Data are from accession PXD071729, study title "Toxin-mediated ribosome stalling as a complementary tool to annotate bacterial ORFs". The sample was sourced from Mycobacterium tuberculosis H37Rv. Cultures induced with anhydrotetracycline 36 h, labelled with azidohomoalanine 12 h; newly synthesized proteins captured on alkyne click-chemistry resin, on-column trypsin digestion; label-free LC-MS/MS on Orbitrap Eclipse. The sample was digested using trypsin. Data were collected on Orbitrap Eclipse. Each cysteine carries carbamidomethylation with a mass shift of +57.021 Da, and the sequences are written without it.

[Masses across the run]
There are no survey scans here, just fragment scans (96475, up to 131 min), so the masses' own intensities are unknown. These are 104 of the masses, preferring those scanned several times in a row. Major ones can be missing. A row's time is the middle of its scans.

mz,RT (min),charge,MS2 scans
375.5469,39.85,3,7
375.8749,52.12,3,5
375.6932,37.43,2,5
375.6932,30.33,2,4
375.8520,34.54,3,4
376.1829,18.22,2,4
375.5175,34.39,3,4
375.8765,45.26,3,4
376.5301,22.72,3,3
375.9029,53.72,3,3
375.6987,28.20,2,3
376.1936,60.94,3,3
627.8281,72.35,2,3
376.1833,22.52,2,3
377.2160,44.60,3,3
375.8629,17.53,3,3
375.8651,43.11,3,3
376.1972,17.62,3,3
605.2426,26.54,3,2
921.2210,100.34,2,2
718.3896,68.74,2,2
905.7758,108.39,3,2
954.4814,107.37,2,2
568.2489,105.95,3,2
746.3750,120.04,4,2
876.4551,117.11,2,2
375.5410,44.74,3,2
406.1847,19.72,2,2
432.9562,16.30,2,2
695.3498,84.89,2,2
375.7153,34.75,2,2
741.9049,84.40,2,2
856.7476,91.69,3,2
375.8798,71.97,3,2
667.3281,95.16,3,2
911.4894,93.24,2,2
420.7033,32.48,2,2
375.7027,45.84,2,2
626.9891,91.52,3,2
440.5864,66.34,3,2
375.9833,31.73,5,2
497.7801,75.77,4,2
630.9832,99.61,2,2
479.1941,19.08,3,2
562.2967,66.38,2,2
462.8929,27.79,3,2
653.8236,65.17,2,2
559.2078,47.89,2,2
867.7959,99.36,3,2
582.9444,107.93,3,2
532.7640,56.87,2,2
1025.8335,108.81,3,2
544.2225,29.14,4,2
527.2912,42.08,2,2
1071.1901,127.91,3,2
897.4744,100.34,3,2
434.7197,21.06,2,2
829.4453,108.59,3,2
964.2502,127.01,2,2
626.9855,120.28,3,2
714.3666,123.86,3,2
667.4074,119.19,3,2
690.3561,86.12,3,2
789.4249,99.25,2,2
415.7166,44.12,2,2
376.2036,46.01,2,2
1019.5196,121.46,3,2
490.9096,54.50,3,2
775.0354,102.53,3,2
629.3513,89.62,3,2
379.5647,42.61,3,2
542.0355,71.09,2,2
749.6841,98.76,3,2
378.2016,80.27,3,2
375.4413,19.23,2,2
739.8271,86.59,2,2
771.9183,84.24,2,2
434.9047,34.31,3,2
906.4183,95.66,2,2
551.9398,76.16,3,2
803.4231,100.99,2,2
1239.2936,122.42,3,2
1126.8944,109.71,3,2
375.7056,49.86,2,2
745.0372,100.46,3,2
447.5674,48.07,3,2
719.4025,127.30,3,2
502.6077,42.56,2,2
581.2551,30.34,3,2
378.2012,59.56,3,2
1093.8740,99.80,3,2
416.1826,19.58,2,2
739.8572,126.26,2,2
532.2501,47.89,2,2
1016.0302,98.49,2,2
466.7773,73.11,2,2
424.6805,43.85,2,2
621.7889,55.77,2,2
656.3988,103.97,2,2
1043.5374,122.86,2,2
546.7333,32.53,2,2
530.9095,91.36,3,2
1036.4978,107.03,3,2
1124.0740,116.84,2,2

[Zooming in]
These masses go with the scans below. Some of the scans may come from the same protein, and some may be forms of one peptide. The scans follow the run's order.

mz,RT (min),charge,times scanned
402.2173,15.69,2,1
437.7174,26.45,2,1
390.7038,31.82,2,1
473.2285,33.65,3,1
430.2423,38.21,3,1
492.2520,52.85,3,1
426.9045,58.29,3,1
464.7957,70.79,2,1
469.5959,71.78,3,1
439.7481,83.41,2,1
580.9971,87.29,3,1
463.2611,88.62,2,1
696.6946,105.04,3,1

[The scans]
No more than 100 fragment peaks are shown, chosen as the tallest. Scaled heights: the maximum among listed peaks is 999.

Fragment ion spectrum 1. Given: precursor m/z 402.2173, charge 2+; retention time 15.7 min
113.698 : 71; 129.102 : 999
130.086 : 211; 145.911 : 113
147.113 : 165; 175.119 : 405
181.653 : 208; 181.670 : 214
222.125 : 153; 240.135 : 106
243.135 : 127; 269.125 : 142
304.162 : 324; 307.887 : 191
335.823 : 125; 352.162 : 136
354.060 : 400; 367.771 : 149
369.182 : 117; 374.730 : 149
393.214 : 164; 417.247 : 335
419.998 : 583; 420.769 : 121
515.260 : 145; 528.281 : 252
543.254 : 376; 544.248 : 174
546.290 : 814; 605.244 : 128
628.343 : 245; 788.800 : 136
Peak identities: 175.119: y1; 243.135: b2; 304.162: y2; 369.182: b4-H2O; 393.214: parent-H2O^2; 417.247: y3
Rank 1: (ac)-SISGIER
Conf.: 60%
Protein: Uncharacterized protein (ERS007657_00578, A0A0U0QSA3), if the peptide is right

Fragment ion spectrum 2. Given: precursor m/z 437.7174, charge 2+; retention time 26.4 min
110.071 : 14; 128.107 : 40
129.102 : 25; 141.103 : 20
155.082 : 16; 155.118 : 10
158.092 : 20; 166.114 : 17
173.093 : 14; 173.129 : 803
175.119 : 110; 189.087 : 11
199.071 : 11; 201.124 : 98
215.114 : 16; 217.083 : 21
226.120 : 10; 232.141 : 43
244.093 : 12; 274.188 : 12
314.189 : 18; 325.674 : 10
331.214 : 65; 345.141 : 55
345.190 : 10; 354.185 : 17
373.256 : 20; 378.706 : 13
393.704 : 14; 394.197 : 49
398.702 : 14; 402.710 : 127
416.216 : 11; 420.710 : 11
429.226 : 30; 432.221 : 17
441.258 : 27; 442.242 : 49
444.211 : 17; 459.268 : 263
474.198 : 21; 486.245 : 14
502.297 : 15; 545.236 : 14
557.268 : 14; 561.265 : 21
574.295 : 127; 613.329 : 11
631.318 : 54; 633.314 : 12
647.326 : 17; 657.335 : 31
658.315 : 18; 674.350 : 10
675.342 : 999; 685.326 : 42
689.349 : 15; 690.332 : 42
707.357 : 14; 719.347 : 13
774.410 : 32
Peak identities: 158.092: y1-NH3; 173.093: a2; 175.119: y1; 432.221: y4; 561.265: y5; 674.350: y6
Rank 1: EALEAGER
Conf.: 85%
Protein: Antitoxin ParD1 (parD1, P9WIJ7)
Likely also present: TVTDQVGR (2+), giving 201.124: b2; 232.141: y2; 459.268: y4; 574.295: y5; 675.342: y6; 774.410: y7

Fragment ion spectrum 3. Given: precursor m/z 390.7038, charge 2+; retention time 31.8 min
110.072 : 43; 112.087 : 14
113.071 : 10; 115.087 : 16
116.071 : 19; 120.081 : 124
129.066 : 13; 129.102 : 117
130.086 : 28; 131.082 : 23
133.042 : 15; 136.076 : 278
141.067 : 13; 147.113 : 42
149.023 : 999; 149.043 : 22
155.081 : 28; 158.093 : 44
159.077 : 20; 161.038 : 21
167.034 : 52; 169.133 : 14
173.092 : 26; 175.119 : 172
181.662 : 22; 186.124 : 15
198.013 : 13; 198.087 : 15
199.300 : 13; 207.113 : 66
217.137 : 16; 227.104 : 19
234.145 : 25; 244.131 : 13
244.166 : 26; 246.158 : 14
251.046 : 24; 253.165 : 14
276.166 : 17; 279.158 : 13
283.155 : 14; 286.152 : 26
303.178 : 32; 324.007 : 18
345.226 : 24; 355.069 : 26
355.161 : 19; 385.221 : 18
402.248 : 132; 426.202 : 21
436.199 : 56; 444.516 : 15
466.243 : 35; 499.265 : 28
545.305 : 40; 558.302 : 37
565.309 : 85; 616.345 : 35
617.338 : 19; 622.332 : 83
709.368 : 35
Peak identities: 112.087: imm. R-NH3; 131.082: a2; 136.076: imm. Y; 141.067: b2-H2O; 158.093: y1-NH3; 159.077: b2; 175.119: y1; 198.087: b3-H2O; 283.155: y5^2; 345.226: y3; 385.221: y4-NH3; 402.248: y4; 565.309: y5; 622.332: y6; 709.368: y7
Rank 1: ASGYGGIR
Conf.: 99%
Protein: Double hotdog hydratase (Rv0216, I6Y340)

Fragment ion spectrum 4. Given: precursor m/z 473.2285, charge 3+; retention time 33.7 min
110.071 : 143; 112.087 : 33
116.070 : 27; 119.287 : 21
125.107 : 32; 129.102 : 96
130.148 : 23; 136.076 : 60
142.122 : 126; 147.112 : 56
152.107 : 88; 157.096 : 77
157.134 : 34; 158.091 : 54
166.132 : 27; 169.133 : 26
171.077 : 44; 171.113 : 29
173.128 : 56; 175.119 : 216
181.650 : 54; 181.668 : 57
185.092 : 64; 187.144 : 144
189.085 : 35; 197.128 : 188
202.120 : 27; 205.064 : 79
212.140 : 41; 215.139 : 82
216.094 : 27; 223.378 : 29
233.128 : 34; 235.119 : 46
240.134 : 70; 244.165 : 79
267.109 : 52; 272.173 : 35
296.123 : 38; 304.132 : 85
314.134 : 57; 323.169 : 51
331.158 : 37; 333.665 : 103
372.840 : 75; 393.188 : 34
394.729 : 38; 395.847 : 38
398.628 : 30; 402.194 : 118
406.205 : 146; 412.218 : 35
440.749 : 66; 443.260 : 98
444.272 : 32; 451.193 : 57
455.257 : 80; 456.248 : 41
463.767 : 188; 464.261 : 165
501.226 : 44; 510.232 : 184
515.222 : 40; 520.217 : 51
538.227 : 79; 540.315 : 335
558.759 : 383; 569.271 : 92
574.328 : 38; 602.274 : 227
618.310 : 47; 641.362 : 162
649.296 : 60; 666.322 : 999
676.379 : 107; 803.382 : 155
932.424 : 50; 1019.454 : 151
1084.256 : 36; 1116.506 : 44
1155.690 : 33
Peak identities: 110.071: imm. H; 112.087: imm. R-NH3; 136.076: imm. Y; 157.096: int. SP-CO; 158.091: y1-NH3; 175.119: y1; 185.092: int. SP; 187.144: a2; 197.128: b2-H2O; 215.139: b2; 235.119: int. HP; 267.109: int. EH; 296.123: int. PSE-H2O; 314.134: int. PSE; 333.665: y6^2; 372.840: y10^3; 393.188: y7-H2O^2; 402.194: y7^2; 406.205: y4; 451.193: int. PSEH; 501.226: y9-H2O^2; 510.232: y9^2; 558.759: y10^2; 569.271: y5; 602.274: y11^2; 649.296: y6-NH3; 666.322: y6; 803.382: y7; 932.424: y8; 1019.454: y9; 1116.506: y10
Rank 1: LTSPSEHPYGSSR
Conf.: 99%
Protein: dCTP deaminase, dUMP-forming (dcd, P9WP17)
Likely also present: M(ox)GVTPPQAK (2+), giving 147.112: y1; 205.064: b2; 304.132: b3; 443.260: y4; 540.315: y5; 641.362: y6

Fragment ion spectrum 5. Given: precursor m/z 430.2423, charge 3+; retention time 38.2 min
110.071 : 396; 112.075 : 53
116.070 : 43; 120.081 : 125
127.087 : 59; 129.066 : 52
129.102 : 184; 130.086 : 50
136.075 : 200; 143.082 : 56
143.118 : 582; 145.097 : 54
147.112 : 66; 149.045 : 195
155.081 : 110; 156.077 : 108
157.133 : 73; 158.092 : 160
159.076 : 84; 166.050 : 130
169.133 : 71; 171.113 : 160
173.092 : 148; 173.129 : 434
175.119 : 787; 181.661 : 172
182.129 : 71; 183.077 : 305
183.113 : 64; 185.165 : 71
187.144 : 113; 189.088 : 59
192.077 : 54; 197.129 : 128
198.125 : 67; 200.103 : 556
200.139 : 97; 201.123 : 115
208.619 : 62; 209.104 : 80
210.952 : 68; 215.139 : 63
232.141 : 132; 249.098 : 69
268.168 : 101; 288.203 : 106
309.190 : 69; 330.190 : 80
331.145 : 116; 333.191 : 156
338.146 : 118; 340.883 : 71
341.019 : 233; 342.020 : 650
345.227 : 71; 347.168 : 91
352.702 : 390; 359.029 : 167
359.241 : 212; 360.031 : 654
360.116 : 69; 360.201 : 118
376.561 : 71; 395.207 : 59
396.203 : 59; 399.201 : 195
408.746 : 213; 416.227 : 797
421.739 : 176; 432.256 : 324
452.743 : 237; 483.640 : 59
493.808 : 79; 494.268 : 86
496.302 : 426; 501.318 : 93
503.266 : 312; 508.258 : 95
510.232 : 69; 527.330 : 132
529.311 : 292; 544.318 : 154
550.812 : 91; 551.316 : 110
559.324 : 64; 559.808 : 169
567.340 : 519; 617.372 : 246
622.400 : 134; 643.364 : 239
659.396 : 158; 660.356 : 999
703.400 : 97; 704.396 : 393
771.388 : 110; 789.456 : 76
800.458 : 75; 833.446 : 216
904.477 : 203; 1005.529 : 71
Peak identities: 110.071: imm. H; 143.118: a2; 158.092: y1-NH3; 171.113: b2; 175.119: y1; 288.203: y2; 338.146: int. AEH; 352.702: y6^2; 359.241: y3; 452.743: y8^2; 494.268: y9-H2O^2; 496.302: y4; 503.266: y9^2; 559.808: y10^2; 567.340: y5; 704.396: y6; 833.446: y7; 904.477: y8; 1005.529: y9
Rank 1: AVLTAEHAHALR
Conf.: 99%
Protein: AAA+ ATPase domain-containing protein (Rv1204c, O05305)

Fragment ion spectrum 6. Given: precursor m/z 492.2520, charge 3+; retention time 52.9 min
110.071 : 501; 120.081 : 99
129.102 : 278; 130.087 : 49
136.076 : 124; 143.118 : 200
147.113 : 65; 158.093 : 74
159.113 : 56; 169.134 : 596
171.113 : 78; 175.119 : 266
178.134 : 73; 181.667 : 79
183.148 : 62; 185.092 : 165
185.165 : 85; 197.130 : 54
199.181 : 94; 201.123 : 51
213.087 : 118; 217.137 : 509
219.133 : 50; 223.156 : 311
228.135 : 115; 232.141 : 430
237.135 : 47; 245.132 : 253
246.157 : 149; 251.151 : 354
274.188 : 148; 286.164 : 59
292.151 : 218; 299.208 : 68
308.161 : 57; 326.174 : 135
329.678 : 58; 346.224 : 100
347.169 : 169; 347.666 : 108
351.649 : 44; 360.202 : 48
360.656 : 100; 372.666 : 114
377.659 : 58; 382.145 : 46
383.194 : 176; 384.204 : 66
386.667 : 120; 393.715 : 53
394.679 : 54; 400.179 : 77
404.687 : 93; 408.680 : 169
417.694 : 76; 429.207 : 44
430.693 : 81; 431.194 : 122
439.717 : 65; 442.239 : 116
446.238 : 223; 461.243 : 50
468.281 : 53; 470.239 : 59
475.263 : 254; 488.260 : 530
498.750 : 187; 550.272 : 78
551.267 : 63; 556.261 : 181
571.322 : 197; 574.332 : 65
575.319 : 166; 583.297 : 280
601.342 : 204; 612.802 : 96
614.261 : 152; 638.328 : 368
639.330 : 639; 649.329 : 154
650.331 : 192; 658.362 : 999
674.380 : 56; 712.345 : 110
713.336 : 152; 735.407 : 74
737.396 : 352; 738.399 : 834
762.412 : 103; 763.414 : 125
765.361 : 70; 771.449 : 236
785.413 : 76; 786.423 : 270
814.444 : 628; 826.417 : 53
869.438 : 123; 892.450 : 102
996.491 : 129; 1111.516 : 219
Peak identities: 110.071: imm. H; 158.093: y1-NH3; 175.119: y1; 223.156: a2; 228.135: int. GGL; 232.141: y2; 251.151: b2; 292.151: y5^2; 346.224: b3-H2O; 347.169: y3; 347.666: y6-H2O^2; 429.207: y4-NH3; 446.238: y4; 470.239: y9^2; 498.750: y10^2; 556.261: y11^2; 583.297: y5; 612.802: y12^2; 650.331: b7; 712.345: y6; 763.414: b8; 892.450: b9; 996.491: y10; 1111.516: y11
Rank 1: HLIDGGGLEHVDGR
Conf.: 99%
Protein: AAA+ ATPase domain-containing protein (Rv1204c, O05305)
Likely also present: DPLGIGAANR (2+), giving 213.087: b2; 326.174: b3; 360.202: y3; 383.194: b4; 488.260: y5; 601.342: y6; 658.362: y7; 771.449: y8

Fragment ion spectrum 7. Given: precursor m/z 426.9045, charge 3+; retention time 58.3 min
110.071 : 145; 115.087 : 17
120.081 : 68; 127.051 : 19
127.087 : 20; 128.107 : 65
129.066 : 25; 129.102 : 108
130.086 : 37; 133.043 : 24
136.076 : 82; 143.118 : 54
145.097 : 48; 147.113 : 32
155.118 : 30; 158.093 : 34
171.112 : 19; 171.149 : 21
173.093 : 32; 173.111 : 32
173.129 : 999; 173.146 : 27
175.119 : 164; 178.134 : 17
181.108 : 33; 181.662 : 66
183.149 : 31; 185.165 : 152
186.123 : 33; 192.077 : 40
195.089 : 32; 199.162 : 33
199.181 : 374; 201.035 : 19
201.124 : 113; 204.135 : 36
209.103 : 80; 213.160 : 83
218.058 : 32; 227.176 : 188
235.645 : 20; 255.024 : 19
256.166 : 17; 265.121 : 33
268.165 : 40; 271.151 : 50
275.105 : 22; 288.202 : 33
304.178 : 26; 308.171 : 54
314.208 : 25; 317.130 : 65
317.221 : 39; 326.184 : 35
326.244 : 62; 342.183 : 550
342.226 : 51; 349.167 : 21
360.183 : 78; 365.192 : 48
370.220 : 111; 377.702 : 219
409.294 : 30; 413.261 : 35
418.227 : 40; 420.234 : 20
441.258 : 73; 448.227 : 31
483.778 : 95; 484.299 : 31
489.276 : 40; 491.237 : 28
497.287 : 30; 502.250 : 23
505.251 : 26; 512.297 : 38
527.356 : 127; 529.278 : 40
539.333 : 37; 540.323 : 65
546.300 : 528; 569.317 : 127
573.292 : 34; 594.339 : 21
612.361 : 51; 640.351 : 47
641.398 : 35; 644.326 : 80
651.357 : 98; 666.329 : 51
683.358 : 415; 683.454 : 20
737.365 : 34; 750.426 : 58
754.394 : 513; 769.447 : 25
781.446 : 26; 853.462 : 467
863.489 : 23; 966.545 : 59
Peak identities: 110.071: imm. H; 129.102: y1-H2O; 130.086: y1-NH3; 133.043: a1; 147.113: y1; 186.123: y2-H2O; 204.135: y2; 218.058: b2; 317.130: b3; 326.184: y7^2; 497.287: y5; 529.278: b5; 594.339: y6; 651.357: y7; 750.426: y8
Rank 1: CGVVLVGPHGVGK
Conf.: 90%
Protein: AAA+ ATPase domain-containing protein (Rv1204c, O05305)
Likely also present: TVLIVAHGNSLR (3+), giving 175.119: y1; 201.124: b2; 288.202: y2; 314.208: b3; 489.276: y4; 546.300: y5; 683.358: y6; 754.394: y7; 853.462: y8; 966.545: y9

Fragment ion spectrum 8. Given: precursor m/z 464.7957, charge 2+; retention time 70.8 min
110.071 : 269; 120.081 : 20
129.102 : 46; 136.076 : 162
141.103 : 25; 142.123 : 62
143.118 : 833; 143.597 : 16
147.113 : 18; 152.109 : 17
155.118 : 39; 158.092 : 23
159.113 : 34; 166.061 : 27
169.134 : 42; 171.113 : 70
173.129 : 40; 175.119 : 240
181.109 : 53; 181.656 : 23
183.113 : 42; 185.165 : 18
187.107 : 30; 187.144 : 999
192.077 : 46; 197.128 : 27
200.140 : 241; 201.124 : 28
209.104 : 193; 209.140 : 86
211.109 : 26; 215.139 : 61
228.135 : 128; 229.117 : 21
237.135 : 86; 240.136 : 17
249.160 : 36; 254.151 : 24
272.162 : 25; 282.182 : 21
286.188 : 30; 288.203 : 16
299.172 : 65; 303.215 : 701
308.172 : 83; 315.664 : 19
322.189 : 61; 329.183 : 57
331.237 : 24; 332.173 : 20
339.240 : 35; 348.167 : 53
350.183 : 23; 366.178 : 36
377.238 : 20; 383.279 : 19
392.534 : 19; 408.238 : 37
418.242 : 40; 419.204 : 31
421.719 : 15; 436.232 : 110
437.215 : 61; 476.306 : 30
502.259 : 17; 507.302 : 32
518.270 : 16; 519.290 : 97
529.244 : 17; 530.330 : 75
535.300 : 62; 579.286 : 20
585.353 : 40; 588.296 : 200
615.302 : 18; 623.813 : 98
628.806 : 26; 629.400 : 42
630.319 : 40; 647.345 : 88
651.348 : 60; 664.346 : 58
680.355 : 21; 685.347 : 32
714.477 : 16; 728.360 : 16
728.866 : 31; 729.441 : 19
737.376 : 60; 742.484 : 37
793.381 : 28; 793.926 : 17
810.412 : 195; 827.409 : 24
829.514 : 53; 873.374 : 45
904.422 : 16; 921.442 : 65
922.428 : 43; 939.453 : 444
Peak identities: 129.102: y1-H2O; 147.113: y1; 159.113: a2; 187.107: b2; 200.140: y2-H2O; 201.124: y2-NH3; 282.182: b3-H2O; 331.237: y3; 530.330: y5; 629.400: y6; 742.484: y7; 829.514: y8
Rank 1: VSLVAQLAK
Conf.: 90%
Protein: AAA+ ATPase domain-containing protein (Rv1204c, O05305)
Likely also present: GITINIAHVEYQTDKR (4+), giving 171.113: b2; 175.119: y1; 272.162: b3; 303.215: y2; 418.242: y3; 519.290: y4; 647.345: y5; 810.412: y6; 939.453: y7

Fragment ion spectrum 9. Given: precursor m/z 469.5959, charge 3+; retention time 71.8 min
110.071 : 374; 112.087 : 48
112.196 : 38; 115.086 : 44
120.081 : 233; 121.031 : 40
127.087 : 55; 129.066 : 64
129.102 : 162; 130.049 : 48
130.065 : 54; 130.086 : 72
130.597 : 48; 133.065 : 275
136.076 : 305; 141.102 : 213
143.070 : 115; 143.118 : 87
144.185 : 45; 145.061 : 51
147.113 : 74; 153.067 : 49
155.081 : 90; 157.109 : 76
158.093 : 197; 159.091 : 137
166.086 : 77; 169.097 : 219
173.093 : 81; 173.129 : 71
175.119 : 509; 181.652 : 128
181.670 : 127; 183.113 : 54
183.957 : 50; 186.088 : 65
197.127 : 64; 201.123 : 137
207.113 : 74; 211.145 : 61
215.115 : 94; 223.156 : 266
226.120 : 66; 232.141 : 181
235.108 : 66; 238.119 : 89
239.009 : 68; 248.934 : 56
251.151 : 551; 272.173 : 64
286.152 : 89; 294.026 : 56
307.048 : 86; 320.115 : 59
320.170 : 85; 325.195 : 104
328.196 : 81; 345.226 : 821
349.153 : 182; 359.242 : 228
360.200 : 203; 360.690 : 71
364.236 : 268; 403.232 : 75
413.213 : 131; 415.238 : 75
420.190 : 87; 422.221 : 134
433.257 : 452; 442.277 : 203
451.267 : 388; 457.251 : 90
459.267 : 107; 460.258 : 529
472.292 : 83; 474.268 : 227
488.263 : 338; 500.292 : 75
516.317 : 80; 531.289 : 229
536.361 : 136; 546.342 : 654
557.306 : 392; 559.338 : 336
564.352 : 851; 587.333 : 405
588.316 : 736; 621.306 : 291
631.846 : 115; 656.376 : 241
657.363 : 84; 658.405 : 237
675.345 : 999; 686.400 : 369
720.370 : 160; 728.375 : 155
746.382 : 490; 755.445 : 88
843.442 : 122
Peak identities: 110.071: imm. H; 112.087: imm. R-NH3; 129.066: int. GA; 141.102: int. PA-CO; 145.061: int. SG; 157.109: y1-H2O; 158.093: y1-NH3; 169.097: int. PA; 173.129: int. IS-CO; 175.119: y1; 183.113: int. IS-H2O; 201.123: int. IS; 211.145: int. LP; 215.115: y2-NH3; 223.156: a2; 232.141: y2; 251.151: b2; 328.196: y3-NH3; 345.226: y3; 364.236: b3; 413.213: y9-H2O^2; 422.221: y9^2; 433.257: b4-H2O; 451.267: b4; 460.258: y4; 474.268: b10^2; 531.289: y5; 536.361: a5; 546.342: b5-H2O; 564.352: b5; 588.316: y6; 675.345: y7; 728.375: y8-H2O; 746.382: y8; 843.442: y9
Rank 1: HLISLPASGADIGR
Conf.: 99%
Protein: AAA+ ATPase domain-containing protein (Rv1204c, O05305)

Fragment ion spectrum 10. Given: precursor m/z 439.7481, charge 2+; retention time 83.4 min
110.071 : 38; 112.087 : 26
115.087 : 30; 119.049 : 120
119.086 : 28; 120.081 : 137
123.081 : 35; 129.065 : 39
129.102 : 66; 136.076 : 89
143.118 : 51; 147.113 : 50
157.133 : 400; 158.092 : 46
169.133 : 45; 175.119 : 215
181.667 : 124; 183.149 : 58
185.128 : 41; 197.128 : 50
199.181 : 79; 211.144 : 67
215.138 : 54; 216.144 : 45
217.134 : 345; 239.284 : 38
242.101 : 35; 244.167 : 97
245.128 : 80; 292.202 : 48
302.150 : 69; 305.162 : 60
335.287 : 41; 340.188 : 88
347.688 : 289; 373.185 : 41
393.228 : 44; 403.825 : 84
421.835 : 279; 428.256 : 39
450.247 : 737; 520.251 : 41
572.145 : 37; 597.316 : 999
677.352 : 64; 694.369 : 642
Peak identities: 112.087: imm. R-NH3; 120.081: imm. F; 129.065: int. GA; 157.133: a2; 158.092: y1-NH3; 175.119: y1; 183.149: int. IP-CO; 185.128: b2; 211.144: int. IP; 217.134: int. PF-CO; 245.128: int. PF; 302.150: int. PFG; 305.162: y2-NH3; 347.688: y6^2; 373.185: int. PFGA; 393.228: y3; 450.247: y4; 597.316: y5; 694.369: y6
Rank 1: AIPFGAFR
Conf.: 99%
Protein: AAA+ ATPase domain-containing protein (Rv1204c, O05305)

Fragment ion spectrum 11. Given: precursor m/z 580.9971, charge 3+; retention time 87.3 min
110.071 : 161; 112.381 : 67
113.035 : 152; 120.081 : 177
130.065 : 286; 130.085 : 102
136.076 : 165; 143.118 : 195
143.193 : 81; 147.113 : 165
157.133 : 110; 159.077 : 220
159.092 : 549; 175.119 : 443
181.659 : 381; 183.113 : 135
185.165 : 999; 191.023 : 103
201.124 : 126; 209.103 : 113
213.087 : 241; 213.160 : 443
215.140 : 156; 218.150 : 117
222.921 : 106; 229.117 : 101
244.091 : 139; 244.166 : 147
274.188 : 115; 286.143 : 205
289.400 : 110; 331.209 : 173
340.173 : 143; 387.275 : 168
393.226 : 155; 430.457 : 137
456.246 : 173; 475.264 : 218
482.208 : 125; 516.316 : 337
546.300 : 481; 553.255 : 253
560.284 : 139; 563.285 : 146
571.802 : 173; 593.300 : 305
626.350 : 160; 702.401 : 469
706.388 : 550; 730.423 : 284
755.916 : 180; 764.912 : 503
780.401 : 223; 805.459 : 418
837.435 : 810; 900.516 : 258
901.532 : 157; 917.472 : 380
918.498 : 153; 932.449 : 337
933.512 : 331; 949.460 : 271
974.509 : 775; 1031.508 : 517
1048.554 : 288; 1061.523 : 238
Peak identities: 110.071: imm. H; 136.076: imm. Y; 175.119: y1; 185.165: a2; 213.160: b2; 475.264: y4; 546.300: y5; 626.350: y12^2; 730.423: y7; 755.916: y15-H2O^2; 764.912: y15^2; 805.459: y16-H2O^2; 900.516: y9
Rank 1: LVYGGHTIGLALAQATR
Conf.: 90%
Protein: Double hotdog hydratase (Rv0216, I6Y340)
Likely also present: LDGAVIFDGVR (2+), giving 229.117: b2; 274.188: y2; 286.143: b3; 331.209: y3; 456.246: b5; 593.300: y5; 706.388: y6; 933.512: y9

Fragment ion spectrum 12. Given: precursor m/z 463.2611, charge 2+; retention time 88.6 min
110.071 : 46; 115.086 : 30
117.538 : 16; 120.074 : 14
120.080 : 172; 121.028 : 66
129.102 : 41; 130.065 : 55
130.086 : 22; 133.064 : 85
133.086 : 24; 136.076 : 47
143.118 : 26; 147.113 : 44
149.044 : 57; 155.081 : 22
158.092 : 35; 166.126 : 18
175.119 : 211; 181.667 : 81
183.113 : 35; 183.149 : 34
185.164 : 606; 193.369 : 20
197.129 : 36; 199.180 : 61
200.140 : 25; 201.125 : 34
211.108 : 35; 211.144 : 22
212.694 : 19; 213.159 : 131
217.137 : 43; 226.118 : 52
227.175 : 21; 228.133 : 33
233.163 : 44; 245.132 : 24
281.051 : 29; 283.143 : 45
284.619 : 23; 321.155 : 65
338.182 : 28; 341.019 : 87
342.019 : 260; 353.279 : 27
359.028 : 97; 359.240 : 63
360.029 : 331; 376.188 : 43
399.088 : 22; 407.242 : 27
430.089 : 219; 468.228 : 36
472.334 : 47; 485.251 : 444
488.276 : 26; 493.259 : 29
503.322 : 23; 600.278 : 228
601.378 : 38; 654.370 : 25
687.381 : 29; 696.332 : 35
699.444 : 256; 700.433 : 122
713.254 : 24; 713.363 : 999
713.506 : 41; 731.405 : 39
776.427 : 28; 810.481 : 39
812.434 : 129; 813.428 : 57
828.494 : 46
Peak identities: 120.080: imm. F; 136.076: imm. Y; 158.092: y1-NH3; 175.119: y1; 185.164: a2; 213.159: b2; 321.155: y2-NH3; 338.182: y2; 376.188: int. LDF; 468.228: y3-NH3; 485.251: y3; 600.278: y4; 696.332: y5-NH3; 713.363: y5; 812.434: y6
Rank 1: LVLDFYR
Conf.: 99%
Protein: Double hotdog hydratase (Rv0216, I6Y340)

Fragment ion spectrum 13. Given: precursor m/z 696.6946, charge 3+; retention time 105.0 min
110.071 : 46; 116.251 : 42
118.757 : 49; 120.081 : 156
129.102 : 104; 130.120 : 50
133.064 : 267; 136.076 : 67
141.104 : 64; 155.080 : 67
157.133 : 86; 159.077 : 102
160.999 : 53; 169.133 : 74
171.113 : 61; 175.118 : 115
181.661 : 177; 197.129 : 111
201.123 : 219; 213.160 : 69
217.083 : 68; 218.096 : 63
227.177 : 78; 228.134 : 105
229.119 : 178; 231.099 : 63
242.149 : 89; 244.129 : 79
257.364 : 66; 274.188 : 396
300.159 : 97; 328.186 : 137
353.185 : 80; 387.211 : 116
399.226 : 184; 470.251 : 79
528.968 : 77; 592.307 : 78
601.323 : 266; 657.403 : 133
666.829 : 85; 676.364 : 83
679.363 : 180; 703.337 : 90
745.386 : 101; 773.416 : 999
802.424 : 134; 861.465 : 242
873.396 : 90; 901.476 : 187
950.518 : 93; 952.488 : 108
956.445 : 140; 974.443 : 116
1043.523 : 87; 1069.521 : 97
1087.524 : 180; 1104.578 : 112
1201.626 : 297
Peak identities: 120.081: imm. F; 171.113: b2; 175.118: y1; 274.188: y2; 328.186: int. IDV; 387.211: y7^2; 399.226: b4; 676.364: y6; 773.416: y7; 873.396: b8; 901.476: y8; 956.445: b9-H2O; 974.443: b9; 1069.521: b10-H2O; 1087.524: b10
Rank 1: LGIDPFDDTLVQPSSIDVR selected as M+1
Conf.: 99%
Protein: dCTP deaminase, dUMP-forming (dcd, P9WP17)

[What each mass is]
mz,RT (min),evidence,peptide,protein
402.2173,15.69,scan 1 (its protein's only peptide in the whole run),(ac)-SISGIER (uncertain),"Uncharacterized protein (A0A0U0QSA3), if the peptide is right (rests on one peptide)"
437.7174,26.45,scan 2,EALEAGER,parD1
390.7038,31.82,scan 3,ASGYGGIR,Double hotdog hydratase (I6Y340)
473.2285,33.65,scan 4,LTSPSEHPYGSSR,dcd
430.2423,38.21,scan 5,AVLTAEHAHALR,AAA+ ATPase domain-containing protein (O05305)
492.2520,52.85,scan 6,HLIDGGGLEHVDGR,AAA+ ATPase domain-containing protein (O05305)
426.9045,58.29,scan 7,CGVVLVGPHGVGK,AAA+ ATPase domain-containing protein (O05305)
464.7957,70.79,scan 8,VSLVAQLAK,AAA+ ATPase domain-containing protein (O05305)
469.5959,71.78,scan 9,HLISLPASGADIGR,AAA+ ATPase domain-containing protein (O05305)
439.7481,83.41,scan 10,AIPFGAFR,AAA+ ATPase domain-containing protein (O05305)
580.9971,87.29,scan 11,LVYGGHTIGLALAQATR,Double hotdog hydratase (I6Y340)
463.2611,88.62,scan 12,LVLDFYR,Double hotdog hydratase (I6Y340)
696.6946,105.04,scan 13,LGIDPFDDTLVQPSSIDVR selected as M+1,dcd

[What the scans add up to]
- Scans 3, 11 and 12: 3 peptides of Double hotdog hydratase (Rv0216, I6Y340). These scans cover residues 2-9, 146-152 and 247-263 of its 337 residues.
- Scans 4 and 13: 2 peptides of dCTP deaminase, dUMP-forming (dcd, P9WP17). These scans cover residues 17-35 and 154-166 of its 190 residues.
- Scans 5, 6, 7, 8, 9 and 10: 6 peptides of AAA+ ATPase domain-containing protein (Rv1204c, O05305). These scans cover residues 17-29, 61-82, 199-212 and 301-321 of its 562 residues.